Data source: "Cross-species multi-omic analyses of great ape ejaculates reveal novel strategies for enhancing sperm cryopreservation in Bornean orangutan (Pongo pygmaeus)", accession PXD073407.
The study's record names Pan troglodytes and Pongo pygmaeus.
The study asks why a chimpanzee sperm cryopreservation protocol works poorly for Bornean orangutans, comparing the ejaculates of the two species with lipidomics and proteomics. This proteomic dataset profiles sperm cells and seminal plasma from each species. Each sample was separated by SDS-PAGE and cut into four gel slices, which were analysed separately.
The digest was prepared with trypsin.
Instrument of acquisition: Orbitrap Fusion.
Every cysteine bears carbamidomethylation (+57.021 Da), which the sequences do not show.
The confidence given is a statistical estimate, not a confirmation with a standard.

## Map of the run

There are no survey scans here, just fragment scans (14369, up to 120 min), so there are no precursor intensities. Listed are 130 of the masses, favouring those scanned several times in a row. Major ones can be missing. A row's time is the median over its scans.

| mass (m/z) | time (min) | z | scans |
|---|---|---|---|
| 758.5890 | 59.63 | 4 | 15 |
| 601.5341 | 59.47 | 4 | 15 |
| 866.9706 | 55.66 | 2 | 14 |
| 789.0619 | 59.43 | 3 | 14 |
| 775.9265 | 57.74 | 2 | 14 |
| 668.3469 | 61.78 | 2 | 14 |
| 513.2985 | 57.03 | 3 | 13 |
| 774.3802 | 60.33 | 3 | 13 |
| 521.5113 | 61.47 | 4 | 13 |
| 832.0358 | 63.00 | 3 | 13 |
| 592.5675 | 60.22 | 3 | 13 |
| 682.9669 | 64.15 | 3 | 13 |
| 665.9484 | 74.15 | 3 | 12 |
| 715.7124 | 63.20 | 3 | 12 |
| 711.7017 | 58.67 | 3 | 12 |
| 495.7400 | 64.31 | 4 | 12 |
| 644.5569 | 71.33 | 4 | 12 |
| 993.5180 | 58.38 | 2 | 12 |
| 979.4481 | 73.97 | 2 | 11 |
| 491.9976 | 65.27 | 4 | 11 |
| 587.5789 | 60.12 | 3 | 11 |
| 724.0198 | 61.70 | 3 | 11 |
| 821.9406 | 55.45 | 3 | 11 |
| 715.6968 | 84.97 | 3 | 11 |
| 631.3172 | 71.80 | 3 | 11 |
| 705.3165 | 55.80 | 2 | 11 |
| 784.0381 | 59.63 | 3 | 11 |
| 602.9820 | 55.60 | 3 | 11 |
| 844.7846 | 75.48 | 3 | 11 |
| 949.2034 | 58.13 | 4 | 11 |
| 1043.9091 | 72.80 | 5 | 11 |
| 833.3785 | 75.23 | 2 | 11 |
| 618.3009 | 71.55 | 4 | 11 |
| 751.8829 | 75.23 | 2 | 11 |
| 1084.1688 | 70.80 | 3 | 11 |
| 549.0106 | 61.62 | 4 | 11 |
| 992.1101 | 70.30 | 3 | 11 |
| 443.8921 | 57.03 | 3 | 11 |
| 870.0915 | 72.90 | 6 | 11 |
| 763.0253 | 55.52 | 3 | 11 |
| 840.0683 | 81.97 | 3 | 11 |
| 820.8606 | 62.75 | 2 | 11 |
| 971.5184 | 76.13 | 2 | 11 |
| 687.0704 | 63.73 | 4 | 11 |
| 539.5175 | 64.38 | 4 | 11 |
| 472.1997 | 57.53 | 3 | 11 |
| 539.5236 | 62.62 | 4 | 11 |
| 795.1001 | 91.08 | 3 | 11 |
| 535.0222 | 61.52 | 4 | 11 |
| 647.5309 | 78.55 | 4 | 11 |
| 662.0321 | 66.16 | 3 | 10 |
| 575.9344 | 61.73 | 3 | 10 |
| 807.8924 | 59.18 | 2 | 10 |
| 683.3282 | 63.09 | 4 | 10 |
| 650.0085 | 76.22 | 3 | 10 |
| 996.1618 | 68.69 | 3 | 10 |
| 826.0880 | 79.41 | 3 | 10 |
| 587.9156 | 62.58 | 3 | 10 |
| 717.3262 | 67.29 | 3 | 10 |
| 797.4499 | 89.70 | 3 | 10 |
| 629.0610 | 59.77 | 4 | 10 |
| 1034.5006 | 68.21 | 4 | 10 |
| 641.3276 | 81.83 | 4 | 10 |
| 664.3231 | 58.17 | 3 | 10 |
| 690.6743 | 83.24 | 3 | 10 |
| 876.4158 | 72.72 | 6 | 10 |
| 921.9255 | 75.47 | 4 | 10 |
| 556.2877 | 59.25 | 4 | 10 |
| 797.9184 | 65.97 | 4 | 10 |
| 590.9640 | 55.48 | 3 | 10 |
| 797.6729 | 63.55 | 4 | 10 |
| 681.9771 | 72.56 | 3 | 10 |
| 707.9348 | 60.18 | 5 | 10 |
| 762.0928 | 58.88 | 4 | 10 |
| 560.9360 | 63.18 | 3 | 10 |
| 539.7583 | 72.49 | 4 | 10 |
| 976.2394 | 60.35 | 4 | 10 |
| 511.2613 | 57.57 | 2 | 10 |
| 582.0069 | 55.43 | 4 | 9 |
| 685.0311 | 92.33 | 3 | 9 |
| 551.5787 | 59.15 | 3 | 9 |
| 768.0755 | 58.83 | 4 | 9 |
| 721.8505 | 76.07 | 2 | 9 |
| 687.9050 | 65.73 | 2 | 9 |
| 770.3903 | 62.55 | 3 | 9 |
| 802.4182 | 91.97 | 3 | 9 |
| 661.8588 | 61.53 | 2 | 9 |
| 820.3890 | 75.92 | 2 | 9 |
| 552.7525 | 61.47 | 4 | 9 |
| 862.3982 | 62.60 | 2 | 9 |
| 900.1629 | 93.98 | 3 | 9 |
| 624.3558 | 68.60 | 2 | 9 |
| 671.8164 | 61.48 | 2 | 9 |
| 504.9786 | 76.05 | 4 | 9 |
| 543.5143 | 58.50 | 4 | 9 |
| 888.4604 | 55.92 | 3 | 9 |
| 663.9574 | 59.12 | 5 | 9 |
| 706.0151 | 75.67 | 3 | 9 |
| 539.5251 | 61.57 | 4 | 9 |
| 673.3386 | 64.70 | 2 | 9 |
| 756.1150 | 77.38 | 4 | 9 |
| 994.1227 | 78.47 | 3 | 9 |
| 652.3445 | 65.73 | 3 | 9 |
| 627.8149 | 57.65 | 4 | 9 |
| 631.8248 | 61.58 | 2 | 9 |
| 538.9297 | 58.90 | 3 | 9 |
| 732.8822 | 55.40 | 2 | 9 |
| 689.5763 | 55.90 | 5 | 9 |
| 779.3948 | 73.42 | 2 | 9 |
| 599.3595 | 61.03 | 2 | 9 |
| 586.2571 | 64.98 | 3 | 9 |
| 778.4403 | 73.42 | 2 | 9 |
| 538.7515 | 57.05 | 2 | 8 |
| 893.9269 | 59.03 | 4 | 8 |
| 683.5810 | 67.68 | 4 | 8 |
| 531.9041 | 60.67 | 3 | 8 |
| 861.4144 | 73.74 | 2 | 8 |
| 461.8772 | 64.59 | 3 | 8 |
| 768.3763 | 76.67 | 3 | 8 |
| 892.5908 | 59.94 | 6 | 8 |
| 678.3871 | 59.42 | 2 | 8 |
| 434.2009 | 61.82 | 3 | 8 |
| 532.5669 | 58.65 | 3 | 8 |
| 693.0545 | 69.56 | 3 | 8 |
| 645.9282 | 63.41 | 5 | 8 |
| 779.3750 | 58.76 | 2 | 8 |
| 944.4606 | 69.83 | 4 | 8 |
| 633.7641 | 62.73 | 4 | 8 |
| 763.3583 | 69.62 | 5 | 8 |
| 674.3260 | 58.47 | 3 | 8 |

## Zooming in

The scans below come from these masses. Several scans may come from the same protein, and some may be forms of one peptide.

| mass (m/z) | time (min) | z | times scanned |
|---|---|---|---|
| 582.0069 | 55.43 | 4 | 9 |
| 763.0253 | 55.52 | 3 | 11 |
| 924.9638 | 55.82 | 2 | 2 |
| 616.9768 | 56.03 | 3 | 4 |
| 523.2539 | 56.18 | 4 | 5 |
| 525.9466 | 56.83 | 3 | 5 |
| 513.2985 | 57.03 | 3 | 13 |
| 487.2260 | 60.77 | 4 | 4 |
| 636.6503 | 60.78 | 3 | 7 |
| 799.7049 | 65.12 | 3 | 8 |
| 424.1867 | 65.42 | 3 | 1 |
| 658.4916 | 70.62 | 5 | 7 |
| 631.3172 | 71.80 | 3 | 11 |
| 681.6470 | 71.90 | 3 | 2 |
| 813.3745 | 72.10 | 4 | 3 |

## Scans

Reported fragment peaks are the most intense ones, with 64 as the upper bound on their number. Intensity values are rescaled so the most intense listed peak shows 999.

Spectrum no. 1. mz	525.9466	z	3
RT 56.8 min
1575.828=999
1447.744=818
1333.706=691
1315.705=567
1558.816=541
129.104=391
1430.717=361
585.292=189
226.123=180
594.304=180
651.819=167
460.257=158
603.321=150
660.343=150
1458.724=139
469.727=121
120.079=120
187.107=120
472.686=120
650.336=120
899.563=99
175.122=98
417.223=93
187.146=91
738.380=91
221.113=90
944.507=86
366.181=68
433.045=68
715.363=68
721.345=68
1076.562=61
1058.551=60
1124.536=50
Candidate: no reliable match

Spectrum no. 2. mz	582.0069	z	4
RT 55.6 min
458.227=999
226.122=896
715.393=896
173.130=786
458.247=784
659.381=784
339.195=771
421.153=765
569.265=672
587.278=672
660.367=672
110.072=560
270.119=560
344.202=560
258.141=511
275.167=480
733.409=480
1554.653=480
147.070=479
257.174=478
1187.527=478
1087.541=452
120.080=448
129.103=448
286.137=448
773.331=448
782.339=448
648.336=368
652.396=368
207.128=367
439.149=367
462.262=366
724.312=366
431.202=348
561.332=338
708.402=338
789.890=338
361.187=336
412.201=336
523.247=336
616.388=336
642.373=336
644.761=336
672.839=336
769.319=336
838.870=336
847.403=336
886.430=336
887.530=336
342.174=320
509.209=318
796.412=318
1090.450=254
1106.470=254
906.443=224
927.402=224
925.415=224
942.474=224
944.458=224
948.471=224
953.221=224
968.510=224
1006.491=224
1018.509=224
Candidate: EHGDPLIEELNPGDALEPEGR plus a calcium ion in place of two protons (+37.947 Da), site not determined 0.40 / something else 0.60
Assignments: 361.187 y3, 458.227 y4, 587.278 y5, 886.430 y8, 782.339 y14 2+, 838.870 y15 2+, 439.149 b4, 1554.653 b14, 569.265 y5-H2O, 342.174 y6-NH3 2+, 773.331 y14-H2O 2+, 421.153 b4-H2O, 769.319 b14-NH3 2+, 925.415 b17-H2O 2+, 110.072 imm(H)

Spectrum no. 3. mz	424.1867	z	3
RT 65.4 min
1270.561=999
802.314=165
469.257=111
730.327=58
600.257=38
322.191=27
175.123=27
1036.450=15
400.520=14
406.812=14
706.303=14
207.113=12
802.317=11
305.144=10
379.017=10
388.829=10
Candidate: AYVAFPDFFR with a calcium ion in place of two protons (+37.947 Da) (unlocalised) 0.40 / something else 0.60
Assignments: 322.191 y2, 469.257 y3, 1036.450 y8, 600.257 y9 2+, 802.314 b7, 207.113 a2, 1270.561 precursor

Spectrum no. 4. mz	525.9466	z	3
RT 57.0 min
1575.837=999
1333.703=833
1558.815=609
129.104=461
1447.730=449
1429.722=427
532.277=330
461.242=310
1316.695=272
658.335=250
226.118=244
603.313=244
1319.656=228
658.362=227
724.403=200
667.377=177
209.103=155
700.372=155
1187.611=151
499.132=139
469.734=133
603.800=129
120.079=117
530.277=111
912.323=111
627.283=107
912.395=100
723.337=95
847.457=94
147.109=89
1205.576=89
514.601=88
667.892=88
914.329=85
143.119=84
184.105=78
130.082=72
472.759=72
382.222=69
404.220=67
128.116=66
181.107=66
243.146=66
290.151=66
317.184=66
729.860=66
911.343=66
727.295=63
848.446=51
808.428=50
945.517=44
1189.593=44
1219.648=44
Candidate: unassigned

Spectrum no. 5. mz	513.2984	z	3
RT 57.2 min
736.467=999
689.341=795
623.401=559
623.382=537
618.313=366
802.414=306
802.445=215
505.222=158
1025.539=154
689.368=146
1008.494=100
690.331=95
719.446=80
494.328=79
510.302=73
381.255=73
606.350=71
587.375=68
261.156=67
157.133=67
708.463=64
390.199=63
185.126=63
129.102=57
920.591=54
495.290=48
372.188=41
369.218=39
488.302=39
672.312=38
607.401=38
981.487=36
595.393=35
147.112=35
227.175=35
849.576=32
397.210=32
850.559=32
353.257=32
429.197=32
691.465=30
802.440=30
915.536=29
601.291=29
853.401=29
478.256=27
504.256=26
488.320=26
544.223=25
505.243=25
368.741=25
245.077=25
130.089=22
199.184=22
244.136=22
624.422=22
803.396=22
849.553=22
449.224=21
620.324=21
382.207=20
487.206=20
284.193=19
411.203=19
Candidate: KNPLGLIIALDENK 0.99
Assignments: 147.112 y1, 261.156 y2, 390.199 y3, 505.222 y4, 618.313 y5, 689.341 y6, 802.440 y7, 510.302 b5, 623.382 b6, 736.467 b7, 368.741 b7 2+, 849.553 b8, 920.591 b9, 129.102 y1-H2O, 130.089 y1-NH3, 372.188 y3-H2O, 487.206 y4-H2O, 601.291 y5-NH3, 672.312 y6-NH3, 606.350 b6-NH3, 719.446 b7-NH3, 595.393 a6, 157.133 internal-IA-CO, 185.126 internal-IA, 227.175 internal-LI, 245.077 internal-DE, 382.207 internal-NPLG, 429.197 internal-ALDE

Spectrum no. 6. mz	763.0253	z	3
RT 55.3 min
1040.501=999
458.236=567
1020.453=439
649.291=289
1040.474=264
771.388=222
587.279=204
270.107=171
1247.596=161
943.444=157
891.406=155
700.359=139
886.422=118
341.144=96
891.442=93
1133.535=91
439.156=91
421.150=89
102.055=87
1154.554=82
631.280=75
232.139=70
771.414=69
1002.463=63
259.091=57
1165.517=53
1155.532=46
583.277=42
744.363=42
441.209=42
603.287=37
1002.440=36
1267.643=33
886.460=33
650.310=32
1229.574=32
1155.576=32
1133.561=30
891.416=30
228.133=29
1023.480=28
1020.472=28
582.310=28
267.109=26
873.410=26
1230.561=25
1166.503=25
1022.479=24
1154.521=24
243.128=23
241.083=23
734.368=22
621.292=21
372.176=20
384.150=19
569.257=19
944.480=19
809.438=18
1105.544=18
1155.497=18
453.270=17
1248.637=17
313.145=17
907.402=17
Candidate: EHGDPLIEELNPGDALEPEGR 0.99
Assignments: 232.139 y2, 458.236 y4, 587.279 y5, 700.359 y6, 771.388 y7, 886.422 y8, 943.444 y9, 1040.501 y10, 1154.554 y11, 1267.643 y12, 267.109 b2, 439.156 b4, 649.291 b6, 891.416 b8, 1020.472 b9, 1133.535 b10, 1247.596 b11, 441.209 y4-NH3, 569.257 y5-H2O, 1022.479 y10-H2O, 1023.480 y10-NH3, 421.150 b4-H2O, 631.280 b6-H2O, 744.363 b7-H2O, 873.410 b8-H2O, 1002.463 b9-H2O, 1229.574 b11-H2O, 1230.561 b11-NH3, 102.055 a1, 1105.544 a10, 228.133 internal-LN, 241.083 internal-EE-H2O, 259.091 internal-EE, 270.107 internal-GDP, 341.144 internal-PGDA, 372.176 internal-IEE, 384.150 internal-NPGD, 453.270 internal-PLIE, 582.310 internal-PLIEE

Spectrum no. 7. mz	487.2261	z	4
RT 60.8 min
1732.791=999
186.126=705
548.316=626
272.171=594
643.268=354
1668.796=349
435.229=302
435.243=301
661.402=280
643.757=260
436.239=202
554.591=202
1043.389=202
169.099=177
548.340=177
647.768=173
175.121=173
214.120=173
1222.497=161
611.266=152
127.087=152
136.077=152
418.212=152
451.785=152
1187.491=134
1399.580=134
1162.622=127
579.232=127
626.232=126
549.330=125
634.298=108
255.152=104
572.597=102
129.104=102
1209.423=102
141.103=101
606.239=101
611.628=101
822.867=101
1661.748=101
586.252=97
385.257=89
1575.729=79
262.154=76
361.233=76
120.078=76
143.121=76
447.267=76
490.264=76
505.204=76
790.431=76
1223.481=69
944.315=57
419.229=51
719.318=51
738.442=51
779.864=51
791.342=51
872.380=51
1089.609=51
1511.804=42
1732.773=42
Candidate: NVASGEM(ox)NSVLEILYPR with a calcium ion in place of two protons (+37.947 Da); the site is not settled 0.90
Assignments: 175.121 y1, 272.171 y2, 435.229 y3, 548.316 y4, 661.402 y5, 790.431 y6, 1089.609 y9, 1661.748 y14, 1732.791 y15, 214.120 b2, 944.315 b9, 1043.389 b10, 418.212 y3-NH3, 822.867 y14-NH3 2+, 1668.796 y15-CH4SO, 186.126 a2, 136.077 imm(Y)

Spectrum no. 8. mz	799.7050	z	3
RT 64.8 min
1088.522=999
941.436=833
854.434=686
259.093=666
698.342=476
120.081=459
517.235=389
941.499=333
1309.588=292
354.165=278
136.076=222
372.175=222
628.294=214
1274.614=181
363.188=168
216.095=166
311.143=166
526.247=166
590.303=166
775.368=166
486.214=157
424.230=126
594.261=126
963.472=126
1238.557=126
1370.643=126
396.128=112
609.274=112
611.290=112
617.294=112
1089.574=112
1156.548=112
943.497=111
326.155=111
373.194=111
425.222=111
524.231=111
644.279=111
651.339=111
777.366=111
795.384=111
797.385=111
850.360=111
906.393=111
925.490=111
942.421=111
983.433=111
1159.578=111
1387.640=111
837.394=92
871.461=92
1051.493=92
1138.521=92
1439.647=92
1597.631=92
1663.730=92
Candidate: EEIYFLNTNNAFSGVATYTDK 0.99
Assignments: 363.188 y3, 526.247 y4, 698.342 y6, 854.434 y8, 1088.522 y10, 1159.578 y11, 1387.640 y13, 259.093 b2, 372.175 b3, 795.384 b6, 1238.557 b10, 1309.588 b11, 837.394 y8-NH3, 628.294 y12-H2O 2+, 1370.643 y13-NH3, 354.165 b3-H2O, 517.235 b4-H2O, 1439.647 b12-NH3, 216.095 internal-NT, 120.081 imm(F), 136.076 imm(Y)

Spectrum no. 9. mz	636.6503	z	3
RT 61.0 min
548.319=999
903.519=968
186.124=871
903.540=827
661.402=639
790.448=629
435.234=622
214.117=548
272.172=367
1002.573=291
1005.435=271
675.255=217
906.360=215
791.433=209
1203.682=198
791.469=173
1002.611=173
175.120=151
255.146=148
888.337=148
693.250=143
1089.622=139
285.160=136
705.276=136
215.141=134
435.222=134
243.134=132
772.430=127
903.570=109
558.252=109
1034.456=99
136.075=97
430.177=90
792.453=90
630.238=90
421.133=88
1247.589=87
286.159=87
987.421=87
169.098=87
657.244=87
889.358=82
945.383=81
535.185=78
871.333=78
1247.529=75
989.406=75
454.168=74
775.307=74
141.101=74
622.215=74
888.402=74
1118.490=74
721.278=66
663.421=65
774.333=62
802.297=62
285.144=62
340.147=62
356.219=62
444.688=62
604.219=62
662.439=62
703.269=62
Compared with scan 7, this peptide measures about 37.95 Da lighter. The peaks in common include scan 7's b2, y1, y2, y3, y4, y5, y6 and y9. Moved by the same mass: scan 7's b9 to 906.360, b10 to 1005.435.
Candidate: NVASGEM(ox)NSVLEILYPR 0.99
Assignments: 175.120 y1, 272.172 y2, 435.234 y3, 548.319 y4, 661.402 y5, 790.448 y6, 903.540 y7, 1002.611 y8, 1089.622 y9, 1203.682 y10, 214.117 b2, 285.160 b3, 558.252 b6, 705.276 b7, 906.360 b9, 1005.435 b10, 255.146 y2-NH3, 772.430 y6-H2O, 802.297 b8-NH3, 888.337 b9-H2O, 987.421 b10-H2O, 186.124 a2, 215.141 internal-LE-CO, 243.134 internal-LE, 356.219 internal-LEI, 136.075 imm(Y)

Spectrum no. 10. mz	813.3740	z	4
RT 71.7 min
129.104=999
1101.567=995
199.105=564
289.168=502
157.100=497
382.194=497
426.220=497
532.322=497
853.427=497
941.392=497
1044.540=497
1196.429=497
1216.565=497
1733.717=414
Candidate: GVSVGPILSSSASDIFCDNENGPNFLFHNR 0.60 / something else 0.40
Assignments: 289.168 y2, 426.220 y3, 1044.540 y8, 1101.567 y9, 1733.717 y14, 157.100 b2, 129.104 a2

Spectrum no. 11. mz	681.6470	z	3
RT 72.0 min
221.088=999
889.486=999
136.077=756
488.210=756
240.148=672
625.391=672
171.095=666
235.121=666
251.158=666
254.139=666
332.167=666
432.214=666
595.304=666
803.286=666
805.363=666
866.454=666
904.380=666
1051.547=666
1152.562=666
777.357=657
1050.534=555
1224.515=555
Candidate: none found

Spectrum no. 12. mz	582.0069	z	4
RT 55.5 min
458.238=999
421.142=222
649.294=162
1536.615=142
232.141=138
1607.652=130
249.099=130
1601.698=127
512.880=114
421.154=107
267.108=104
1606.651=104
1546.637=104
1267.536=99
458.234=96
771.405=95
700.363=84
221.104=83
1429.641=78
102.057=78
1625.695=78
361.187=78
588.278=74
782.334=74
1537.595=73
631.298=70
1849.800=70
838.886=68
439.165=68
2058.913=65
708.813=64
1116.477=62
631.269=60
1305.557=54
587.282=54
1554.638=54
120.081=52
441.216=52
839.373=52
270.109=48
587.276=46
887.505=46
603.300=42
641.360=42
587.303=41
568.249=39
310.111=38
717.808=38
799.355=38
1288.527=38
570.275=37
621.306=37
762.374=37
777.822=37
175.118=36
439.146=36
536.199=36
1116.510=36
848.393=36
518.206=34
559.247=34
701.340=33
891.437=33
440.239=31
Relative to scan 6, the neutral mass is about 37.94 Da heavier. Recurring here: that scan's b4, b6, b8, y2, y4, y5, y6 and y7.
Candidate: EHGDPLIEELNPGDALEPEGR with a calcium ion in place of two protons (+37.947 Da) (unlocalised) 0.90
Assignments: 175.118 y1, 232.141 y2, 361.187 y3, 458.238 y4, 587.276 y5, 700.363 y6, 771.405 y7, 1305.557 y12, 717.808 y13 2+, 782.334 y14 2+, 838.886 y15 2+, 2058.913 y19, 267.108 b2, 439.165 b4, 649.294 b6, 762.374 b7, 891.437 b8, 701.340 b13 2+, 1554.638 b14, 777.822 b14 2+, 1625.695 b15, 441.216 y4-NH3, 221.104 y4-NH3 2+, 1288.527 y12-NH3, 708.813 y13-H2O 2+, 1546.637 y14-NH3, 249.099 b2-H2O, 421.142 b4-H2O, 518.206 b5-H2O, 1536.615 b14-H2O, 1537.595 b14-NH3, 1607.652 b15-H2O, 1849.800 b17-H2O, 102.057 a1, 270.109 internal-GDP

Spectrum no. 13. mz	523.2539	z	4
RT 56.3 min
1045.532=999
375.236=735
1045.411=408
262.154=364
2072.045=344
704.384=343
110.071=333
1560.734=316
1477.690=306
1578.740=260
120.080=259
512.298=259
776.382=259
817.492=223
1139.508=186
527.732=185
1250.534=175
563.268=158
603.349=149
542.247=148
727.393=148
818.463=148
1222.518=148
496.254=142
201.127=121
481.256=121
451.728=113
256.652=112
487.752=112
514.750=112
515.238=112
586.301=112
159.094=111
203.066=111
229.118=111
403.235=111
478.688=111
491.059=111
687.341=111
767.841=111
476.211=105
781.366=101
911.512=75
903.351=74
Candidate: GGYILPWQEPALNTHLSR with a calcium ion in place of two protons (+37.947 Da) (unlocalised) 0.40 / something else 0.60
Assignments: 262.154 y2, 375.236 y3, 512.298 y4, 256.652 y4 2+, 727.393 y6, 911.512 y8, 1477.690 b13, 1578.740 b14, 1560.734 b14-H2O, 110.071 imm(H), 159.094 imm(W)

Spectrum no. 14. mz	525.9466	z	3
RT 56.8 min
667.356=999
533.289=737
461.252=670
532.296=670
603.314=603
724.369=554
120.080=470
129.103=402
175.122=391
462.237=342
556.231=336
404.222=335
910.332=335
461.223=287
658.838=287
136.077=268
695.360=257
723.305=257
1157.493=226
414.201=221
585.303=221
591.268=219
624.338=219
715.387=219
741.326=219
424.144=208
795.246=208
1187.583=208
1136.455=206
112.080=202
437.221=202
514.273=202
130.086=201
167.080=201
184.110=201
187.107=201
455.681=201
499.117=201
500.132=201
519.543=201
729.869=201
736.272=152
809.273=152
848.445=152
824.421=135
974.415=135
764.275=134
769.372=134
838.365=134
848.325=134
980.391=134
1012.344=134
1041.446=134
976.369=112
Candidate: KNAKALACSSLQER 0.20 / KNPLGLIIALDENK + a potassium ion in place of a proton (+37.956 Da) (site open) 0.10 / something else 0.70
Assignments (first sequence): 175.122 y1, 667.356 y12 2+, 724.369 y13 2+, 658.838 y12-NH3 2+

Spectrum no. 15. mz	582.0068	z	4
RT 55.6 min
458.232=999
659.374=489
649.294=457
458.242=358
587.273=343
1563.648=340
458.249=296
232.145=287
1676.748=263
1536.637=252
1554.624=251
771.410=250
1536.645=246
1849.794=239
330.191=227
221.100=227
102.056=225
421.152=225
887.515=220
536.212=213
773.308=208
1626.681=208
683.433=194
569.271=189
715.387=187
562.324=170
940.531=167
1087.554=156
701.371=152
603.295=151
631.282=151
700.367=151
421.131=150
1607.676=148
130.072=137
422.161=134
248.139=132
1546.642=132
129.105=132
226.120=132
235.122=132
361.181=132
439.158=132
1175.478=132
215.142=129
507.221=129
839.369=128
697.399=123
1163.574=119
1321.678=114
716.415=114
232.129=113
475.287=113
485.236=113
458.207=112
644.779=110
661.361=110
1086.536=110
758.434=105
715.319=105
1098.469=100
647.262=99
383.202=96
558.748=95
The same precursor as scan 12 and at about the same time. A modification may sit on another residue here, which would move the fragments between the two sites. Shared peaks include scan 12's b6, b14, y2, y3, y4, y5, y6 and y7.
Candidate: EHGDPLIEELNPGDALEPEGR with a calcium ion in place of two protons (+37.947 Da) (unlocalised) 0.90
Assignments: 232.145 y2, 361.181 y3, 458.232 y4, 587.273 y5, 700.367 y6, 771.410 y7, 1563.648 y14, 1676.748 y15, 439.158 b4, 536.212 b5, 649.294 b6, 1554.624 b14, 569.271 y5-H2O, 1546.642 y14-NH3, 421.152 b4-H2O, 631.282 b6-H2O, 1536.637 b14-H2O, 1607.676 b15-H2O, 1849.794 b17-H2O, 102.056 a1

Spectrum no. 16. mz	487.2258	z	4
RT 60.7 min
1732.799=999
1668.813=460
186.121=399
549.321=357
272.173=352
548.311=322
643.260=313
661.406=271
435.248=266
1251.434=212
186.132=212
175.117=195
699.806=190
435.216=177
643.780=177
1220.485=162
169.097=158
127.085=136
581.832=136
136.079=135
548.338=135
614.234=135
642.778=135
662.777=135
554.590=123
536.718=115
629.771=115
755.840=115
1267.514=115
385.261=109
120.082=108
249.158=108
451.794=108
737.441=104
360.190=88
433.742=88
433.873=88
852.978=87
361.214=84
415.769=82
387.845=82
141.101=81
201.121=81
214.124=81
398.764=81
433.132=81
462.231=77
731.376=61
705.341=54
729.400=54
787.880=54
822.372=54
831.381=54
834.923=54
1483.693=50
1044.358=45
Candidate: NVASGEM(ox)NSVLEILYPR, carrying a potassium ion in place of a proton (+37.956 Da) at an undetermined site 0.40 / something else 0.60
Assignments: 175.117 y1, 272.173 y2, 548.311 y4, 661.406 y5, 787.880 y13 2+, 831.381 y14 2+, 1732.799 y15, 822.372 y14-H2O 2+, 1267.514 b12-H2O, 186.121 a2, 136.079 imm(Y)

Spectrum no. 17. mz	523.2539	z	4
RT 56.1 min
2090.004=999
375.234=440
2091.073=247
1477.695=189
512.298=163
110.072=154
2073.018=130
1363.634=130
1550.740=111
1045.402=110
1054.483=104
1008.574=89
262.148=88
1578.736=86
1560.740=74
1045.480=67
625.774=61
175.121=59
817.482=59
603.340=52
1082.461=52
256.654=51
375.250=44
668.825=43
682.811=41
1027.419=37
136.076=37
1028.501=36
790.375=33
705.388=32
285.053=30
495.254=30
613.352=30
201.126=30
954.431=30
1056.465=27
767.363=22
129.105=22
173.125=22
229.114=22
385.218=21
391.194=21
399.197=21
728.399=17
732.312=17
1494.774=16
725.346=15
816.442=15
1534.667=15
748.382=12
Candidate: GGYILPWQEPALNTHLSR with a calcium ion in place of two protons (+37.947 Da); the site is not settled 0.40 / something else 0.60
Assignments: 175.121 y1, 262.148 y2, 375.234 y3, 512.298 y4, 256.654 y4 2+, 613.352 y5, 1008.574 y9, 391.194 b4, 1082.461 b9, 1363.634 b12, 1477.695 b13, 1578.736 b14, 1560.740 b14-H2O, 1550.740 a14, 110.072 imm(H), 136.076 imm(Y)

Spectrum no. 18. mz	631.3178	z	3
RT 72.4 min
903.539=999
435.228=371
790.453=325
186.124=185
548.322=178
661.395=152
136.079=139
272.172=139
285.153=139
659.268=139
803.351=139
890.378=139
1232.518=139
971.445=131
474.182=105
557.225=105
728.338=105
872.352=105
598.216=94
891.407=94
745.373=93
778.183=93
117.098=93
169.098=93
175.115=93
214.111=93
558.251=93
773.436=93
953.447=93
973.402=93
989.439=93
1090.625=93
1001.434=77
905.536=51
Relative to scan 9, this peptide measures about 16.00 Da lighter. The peaks in common include scan 9's b3, b6, y2, y3, y4, y5, y6 and y7. Shifted by that mass: that scan's b9 to 890.378, b10 to 989.439.
Candidate: NVASGEMNSVLEILYPR 0.99
Assignments: 272.172 y2, 435.228 y3, 548.322 y4, 661.395 y5, 790.453 y6, 903.539 y7, 285.153 b3, 558.251 b6, 803.351 b8, 890.378 b9, 989.439 b10, 872.352 b9-H2O, 186.124 a2

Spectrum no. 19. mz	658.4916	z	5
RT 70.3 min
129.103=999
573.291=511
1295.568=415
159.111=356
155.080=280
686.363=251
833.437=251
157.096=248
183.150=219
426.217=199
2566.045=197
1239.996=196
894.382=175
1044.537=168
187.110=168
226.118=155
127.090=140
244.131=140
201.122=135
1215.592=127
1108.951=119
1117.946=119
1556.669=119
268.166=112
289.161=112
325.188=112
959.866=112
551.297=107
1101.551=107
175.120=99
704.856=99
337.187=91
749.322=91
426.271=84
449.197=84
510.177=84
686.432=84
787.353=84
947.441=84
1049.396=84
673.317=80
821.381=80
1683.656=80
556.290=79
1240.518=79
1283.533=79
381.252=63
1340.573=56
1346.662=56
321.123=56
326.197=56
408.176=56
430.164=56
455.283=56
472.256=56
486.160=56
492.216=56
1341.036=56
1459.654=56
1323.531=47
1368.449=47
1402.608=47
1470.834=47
Candidate: GVSVGPILSSSASDIFCDNENGPNFLFHNR + a calcium ion in place of two protons (+37.947 Da) (site open) 0.90
Assignments: 175.120 y1, 289.161 y2, 426.217 y3, 573.291 y4, 686.363 y5, 833.437 y6, 1044.537 y8, 1101.551 y9, 1215.592 y10, 787.353 y13 2+, 1239.996 y21 2+, 2566.045 y22, 1283.533 y22 2+, 157.096 b2, 244.131 b3, 1295.568 b14, 1556.669 y13-NH3, 1108.951 y18-NH3 2+, 226.118 b3-H2O, 325.188 b4-H2O, 129.103 a2, 155.080 internal-GP, 201.122 internal-LS, 268.166 internal-GPI, 472.256 internal-PNFL

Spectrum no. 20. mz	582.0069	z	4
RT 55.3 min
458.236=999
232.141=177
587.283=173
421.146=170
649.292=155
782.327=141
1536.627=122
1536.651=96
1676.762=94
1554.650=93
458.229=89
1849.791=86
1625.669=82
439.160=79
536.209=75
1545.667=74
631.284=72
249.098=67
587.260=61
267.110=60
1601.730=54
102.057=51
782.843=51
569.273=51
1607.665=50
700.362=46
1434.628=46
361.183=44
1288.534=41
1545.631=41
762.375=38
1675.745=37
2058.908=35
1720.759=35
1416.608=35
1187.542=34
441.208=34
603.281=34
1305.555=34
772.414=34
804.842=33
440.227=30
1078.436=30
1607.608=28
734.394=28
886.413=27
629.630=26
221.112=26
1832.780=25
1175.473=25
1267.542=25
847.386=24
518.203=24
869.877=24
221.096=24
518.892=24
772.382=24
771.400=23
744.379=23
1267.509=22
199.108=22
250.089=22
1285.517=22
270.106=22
The same precursor as scan 12 and at about the same time. A modification may sit on another residue here, which would move the fragments between the two sites. The peaks in common include scan 12's y2, y3, y4, y5, y6, y7, y14 2+ and y19.
Candidate: EHGDPLIEELNPGDALEPEGR + a calcium ion in place of two protons (+37.947 Da) (site open) 0.90
Assignments: 232.141 y2, 361.183 y3, 458.236 y4, 587.283 y5, 700.362 y6, 771.400 y7, 886.413 y8, 1434.628 y13, 782.327 y14 2+, 1676.762 y15, 2058.908 y19, 267.110 b2, 439.160 b4, 536.209 b5, 649.292 b6, 762.375 b7, 1285.517 b11, 1554.650 b14, 1625.669 b15, 869.877 b16 2+, 440.227 y4-H2O, 441.208 y4-NH3, 221.112 y4-NH3 2+, 569.273 y5-H2O, 1416.608 y13-H2O, 1545.667 y14-H2O, 249.098 b2-H2O, 421.146 b4-H2O, 518.203 b5-H2O, 631.284 b6-H2O, 744.379 b7-H2O, 1267.542 b11-H2O, 1536.627 b14-H2O, 1607.665 b15-H2O, 804.842 b15-NH3 2+, 1720.759 b16-H2O, 1849.791 b17-H2O, 102.057 a1, 270.106 internal-GDP

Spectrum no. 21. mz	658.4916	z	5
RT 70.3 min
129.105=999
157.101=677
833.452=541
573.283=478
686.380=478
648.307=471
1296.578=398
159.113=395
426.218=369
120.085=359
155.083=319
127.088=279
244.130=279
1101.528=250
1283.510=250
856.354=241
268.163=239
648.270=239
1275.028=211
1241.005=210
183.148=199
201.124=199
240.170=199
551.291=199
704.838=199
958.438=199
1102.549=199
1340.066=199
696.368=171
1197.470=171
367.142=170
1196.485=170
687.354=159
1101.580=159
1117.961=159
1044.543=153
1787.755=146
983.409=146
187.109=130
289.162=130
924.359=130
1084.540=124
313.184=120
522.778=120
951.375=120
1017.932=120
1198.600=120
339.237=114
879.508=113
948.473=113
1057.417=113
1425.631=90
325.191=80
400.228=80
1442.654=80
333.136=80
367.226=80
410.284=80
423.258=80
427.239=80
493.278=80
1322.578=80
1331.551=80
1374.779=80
Candidate: GVSVGPILSSSASDIFCDNENGPNFLFHNR with a calcium ion in place of two protons (+37.947 Da) (unlocalised) 0.40 / something else 0.60
Assignments: 289.162 y2, 426.218 y3, 573.283 y4, 686.380 y5, 833.452 y6, 1044.543 y8, 522.778 y8 2+, 1101.580 y9, 551.291 y9 2+, 1196.485 y20 2+, 1283.510 y22 2+, 1340.066 y23 2+, 157.101 b2, 244.130 b3, 400.228 b5, 1084.540 y9-NH3, 1198.600 y10-NH3, 1275.028 y22-NH3 2+, 1331.551 y23-NH3 2+, 325.191 b4-H2O, 879.508 b10-H2O, 129.105 a2

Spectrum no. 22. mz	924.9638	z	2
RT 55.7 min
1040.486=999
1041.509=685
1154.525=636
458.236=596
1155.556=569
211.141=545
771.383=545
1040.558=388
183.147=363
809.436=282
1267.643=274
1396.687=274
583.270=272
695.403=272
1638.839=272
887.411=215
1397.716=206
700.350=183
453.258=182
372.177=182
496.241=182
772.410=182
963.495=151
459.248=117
Against scan 6, the neutral mass is about 438.14 Da lighter. Recurring here: that scan's y4, y6, y10 and y12. Shifted by that mass: scan 6's b10 to 695.403 (b6 here), b11 to 809.436 (b7 here).
Candidate: PLIEELNPGDALEPEGR 0.90
Assignments: 458.236 y4, 700.350 y6, 1040.486 y10, 1154.525 y11, 1267.643 y12, 1396.687 y13, 211.141 b2, 695.403 b6, 809.436 b7, 183.147 a2, 372.177 internal-IEE, 583.270 internal-PGDALE

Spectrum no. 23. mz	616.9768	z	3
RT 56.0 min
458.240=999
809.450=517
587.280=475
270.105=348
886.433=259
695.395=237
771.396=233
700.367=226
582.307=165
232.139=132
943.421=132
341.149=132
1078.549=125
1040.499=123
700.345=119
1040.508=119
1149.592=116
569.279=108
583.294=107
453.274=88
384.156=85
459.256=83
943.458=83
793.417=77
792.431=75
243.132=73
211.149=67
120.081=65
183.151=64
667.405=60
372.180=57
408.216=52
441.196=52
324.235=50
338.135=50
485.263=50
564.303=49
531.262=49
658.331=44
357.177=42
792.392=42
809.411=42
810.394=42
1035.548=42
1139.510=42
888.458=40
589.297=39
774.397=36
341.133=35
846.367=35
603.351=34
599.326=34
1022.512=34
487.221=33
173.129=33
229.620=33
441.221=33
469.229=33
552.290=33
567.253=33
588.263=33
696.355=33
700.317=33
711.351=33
The same neutral mass as scan 22, in a different charge state and at about the same time. The peaks in common include scan 22's b6, b7, y4, y6 and y10.
Candidate: PLIEELNPGDALEPEGR 0.99
Assignments: 232.139 y2, 458.240 y4, 229.620 y4 2+, 587.280 y5, 700.367 y6, 771.396 y7, 886.433 y8, 943.458 y9, 1040.499 y10, 211.149 b2, 324.235 b3, 453.274 b4, 582.307 b5, 695.395 b6, 809.450 b7, 1078.549 b10, 1149.592 b11, 569.279 y5-H2O, 1022.512 y10-H2O, 564.303 b5-H2O, 792.431 b7-NH3, 183.151 a2, 667.405 a6, 341.149 internal-PGDA, 357.177 internal-ELN, 372.180 internal-IEE, 384.156 internal-NPGD, 469.229 internal-LEPE, 485.263 internal-LIEE

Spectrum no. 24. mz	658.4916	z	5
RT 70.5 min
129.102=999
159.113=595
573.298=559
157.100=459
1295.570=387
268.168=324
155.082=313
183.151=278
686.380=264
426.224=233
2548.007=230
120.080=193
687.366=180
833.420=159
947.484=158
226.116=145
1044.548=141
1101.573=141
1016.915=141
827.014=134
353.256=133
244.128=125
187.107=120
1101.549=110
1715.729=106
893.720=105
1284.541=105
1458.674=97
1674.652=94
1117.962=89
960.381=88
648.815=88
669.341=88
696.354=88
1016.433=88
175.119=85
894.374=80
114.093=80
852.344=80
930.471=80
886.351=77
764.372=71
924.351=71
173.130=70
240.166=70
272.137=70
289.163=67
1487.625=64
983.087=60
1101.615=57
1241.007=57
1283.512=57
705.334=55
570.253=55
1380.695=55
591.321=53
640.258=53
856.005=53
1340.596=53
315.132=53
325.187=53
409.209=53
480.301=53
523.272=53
Same precursor as scan 19 and at about the same time. A modification may sit on another residue here, which would move the fragments between the two sites. The peaks in common include scan 19's b3, y1, y2, y3, y4, y8, y9 and y22 2+.
Candidate: GVSVGPILSSSASDIFCDNENGPNFLFHNR with a calcium ion in place of two protons (+37.947 Da) (unlocalised) 0.90
Assignments: 175.119 y1, 289.163 y2, 426.224 y3, 573.298 y4, 686.380 y5, 947.484 y7, 1044.548 y8, 1101.549 y9, 1458.674 y12, 886.351 y14 2+, 640.258 y15 3+, 1016.433 y16 2+, 827.014 y21 3+, 1283.512 y22 2+, 856.005 y22 3+, 893.720 y23 3+, 157.100 b2, 244.128 b3, 272.137 y2-NH3, 669.341 y5-NH3, 930.471 y7-NH3, 2548.007 y22-H2O, 226.116 b3-H2O, 325.187 b4-H2O, 129.102 a2, 155.082 internal-GP, 159.113 internal-VS-CO, 187.107 internal-VS, 268.168 internal-GPI, 120.080 imm(F)

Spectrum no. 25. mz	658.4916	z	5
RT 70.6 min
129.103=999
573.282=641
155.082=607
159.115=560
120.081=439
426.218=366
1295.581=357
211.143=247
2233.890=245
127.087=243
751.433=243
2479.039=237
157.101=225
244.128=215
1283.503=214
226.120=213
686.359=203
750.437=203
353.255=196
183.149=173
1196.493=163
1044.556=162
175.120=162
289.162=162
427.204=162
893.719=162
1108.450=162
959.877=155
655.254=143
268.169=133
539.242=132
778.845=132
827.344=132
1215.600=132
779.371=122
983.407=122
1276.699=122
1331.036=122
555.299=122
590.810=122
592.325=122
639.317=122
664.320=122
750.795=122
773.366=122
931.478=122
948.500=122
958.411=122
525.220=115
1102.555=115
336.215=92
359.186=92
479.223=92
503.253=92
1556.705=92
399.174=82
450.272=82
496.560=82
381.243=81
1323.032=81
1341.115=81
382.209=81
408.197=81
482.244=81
Candidate: GVSVGPILSSSASDIFCDNENGPNFLFHNR + a calcium ion in place of two protons (+37.947 Da) (site open) 0.40 / something else 0.60
Assignments: 175.120 y1, 289.162 y2, 426.218 y3, 573.282 y4, 1044.556 y8, 1215.600 y10, 959.877 y15 2+, 2233.890 y18, 1196.493 y20 2+, 2479.039 y21, 1283.503 y22 2+, 893.719 y23 3+, 244.128 b3, 664.320 y11-NH3 2+, 1108.450 y18-H2O 2+, 1331.036 y23-H2O 2+, 226.120 b3-H2O, 382.209 b5-H2O, 129.103 a2, 127.087 internal-GP-CO, 155.082 internal-GP, 183.149 internal-PI-CO, 211.143 internal-PI, 399.174 internal-FHN, 120.081 imm(F)

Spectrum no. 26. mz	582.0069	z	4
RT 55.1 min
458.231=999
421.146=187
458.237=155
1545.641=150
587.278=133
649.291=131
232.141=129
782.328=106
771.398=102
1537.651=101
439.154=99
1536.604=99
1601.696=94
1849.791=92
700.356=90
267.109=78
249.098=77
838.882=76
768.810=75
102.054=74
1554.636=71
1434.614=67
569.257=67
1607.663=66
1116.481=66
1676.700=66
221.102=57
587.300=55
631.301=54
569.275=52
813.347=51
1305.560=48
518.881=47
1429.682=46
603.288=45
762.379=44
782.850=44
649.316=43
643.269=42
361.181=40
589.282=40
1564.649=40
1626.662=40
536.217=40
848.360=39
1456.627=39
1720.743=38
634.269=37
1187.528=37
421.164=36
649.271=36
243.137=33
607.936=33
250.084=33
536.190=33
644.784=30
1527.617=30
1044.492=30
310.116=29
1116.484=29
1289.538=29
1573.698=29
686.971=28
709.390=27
Same precursor as scan 12 and at about the same time. The peaks in common include that scan's y3, y4, y5, y6, y7, y12, y14 2+ and y15 2+.
Candidate: EHGDPLIEELNPGDALEPEGR, carrying a calcium ion in place of two protons (+37.947 Da) at an undetermined site 0.90
Assignments: 232.141 y2, 361.181 y3, 458.237 y4, 587.278 y5, 700.356 y6, 771.398 y7, 1305.560 y12, 1434.614 y13, 782.328 y14 2+, 838.882 y15 2+, 267.109 b2, 439.154 b4, 536.217 b5, 649.291 b6, 762.379 b7, 1554.636 b14, 813.347 b15 2+, 569.275 y5-H2O, 644.784 y12-NH3 2+, 1545.641 y14-H2O, 249.098 b2-H2O, 421.146 b4-H2O, 1536.604 b14-H2O, 768.810 b14-H2O 2+, 1607.663 b15-H2O, 1720.743 b16-H2O, 1849.791 b17-H2O, 102.054 a1, 310.116 internal-HGD

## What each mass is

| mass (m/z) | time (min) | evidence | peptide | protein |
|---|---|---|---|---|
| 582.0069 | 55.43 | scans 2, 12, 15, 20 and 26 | EHGDPLIEELNPGDALEPEGR plus a calcium ion in place of two protons (+37.947 Da), site not determined | CRTAC1 |
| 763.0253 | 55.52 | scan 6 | EHGDPLIEELNPGDALEPEGR | CRTAC1 |
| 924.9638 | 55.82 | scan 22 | PLIEELNPGDALEPEGR | CRTAC1 |
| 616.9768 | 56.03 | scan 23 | PLIEELNPGDALEPEGR | CRTAC1 |
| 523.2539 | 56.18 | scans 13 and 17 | GGYILPWQEPALNTHLSR + a calcium ion in place of two protons (+37.947 Da) (site open) (only a guess) | MGAM, if the peptide is right |
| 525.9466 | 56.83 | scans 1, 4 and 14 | KNAKALACSSLQER (only a guess) | - |
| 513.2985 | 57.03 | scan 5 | KNPLGLIIALDENK | MGAM |
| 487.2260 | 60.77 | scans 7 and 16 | NVASGEM(ox)NSVLEILYPR with a calcium ion in place of two protons (+37.947 Da) (unlocalised) | CRTAC1 |
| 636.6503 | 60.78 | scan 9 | NVASGEM(ox)NSVLEILYPR | CRTAC1 |
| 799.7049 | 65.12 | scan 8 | EEIYFLNTNNAFSGVATYTDK | CRTAC1 |
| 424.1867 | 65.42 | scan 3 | AYVAFPDFFR with a calcium ion in place of two protons (+37.947 Da); the site is not settled (only a guess) | MGAM, if the peptide is right |
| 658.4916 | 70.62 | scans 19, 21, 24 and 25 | GVSVGPILSSSASDIFCDNENGPNFLFHNR plus a calcium ion in place of two protons (+37.947 Da), site not determined | CRTAC1 |
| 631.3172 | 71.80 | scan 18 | NVASGEMNSVLEILYPR | CRTAC1 |
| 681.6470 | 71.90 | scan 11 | unknown | - |
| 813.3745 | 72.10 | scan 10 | GVSVGPILSSSASDIFCDNENGPNFLFHNR (uncertain) | CRTAC1, if the peptide is right |

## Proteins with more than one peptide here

- Scans 6, 7, 8, 9, 12, 15, 18, 19, 20, 22, 23, 24 and 26: 5 peptides of Cartilage acidic protein 1 (CRTAC1, H2Q2D9). These scans cover residues 128-148, 242-271, 383-403 and 516-532 of its 661 residues. Scans 2, 10, 16, 21 and 25 may belong here too.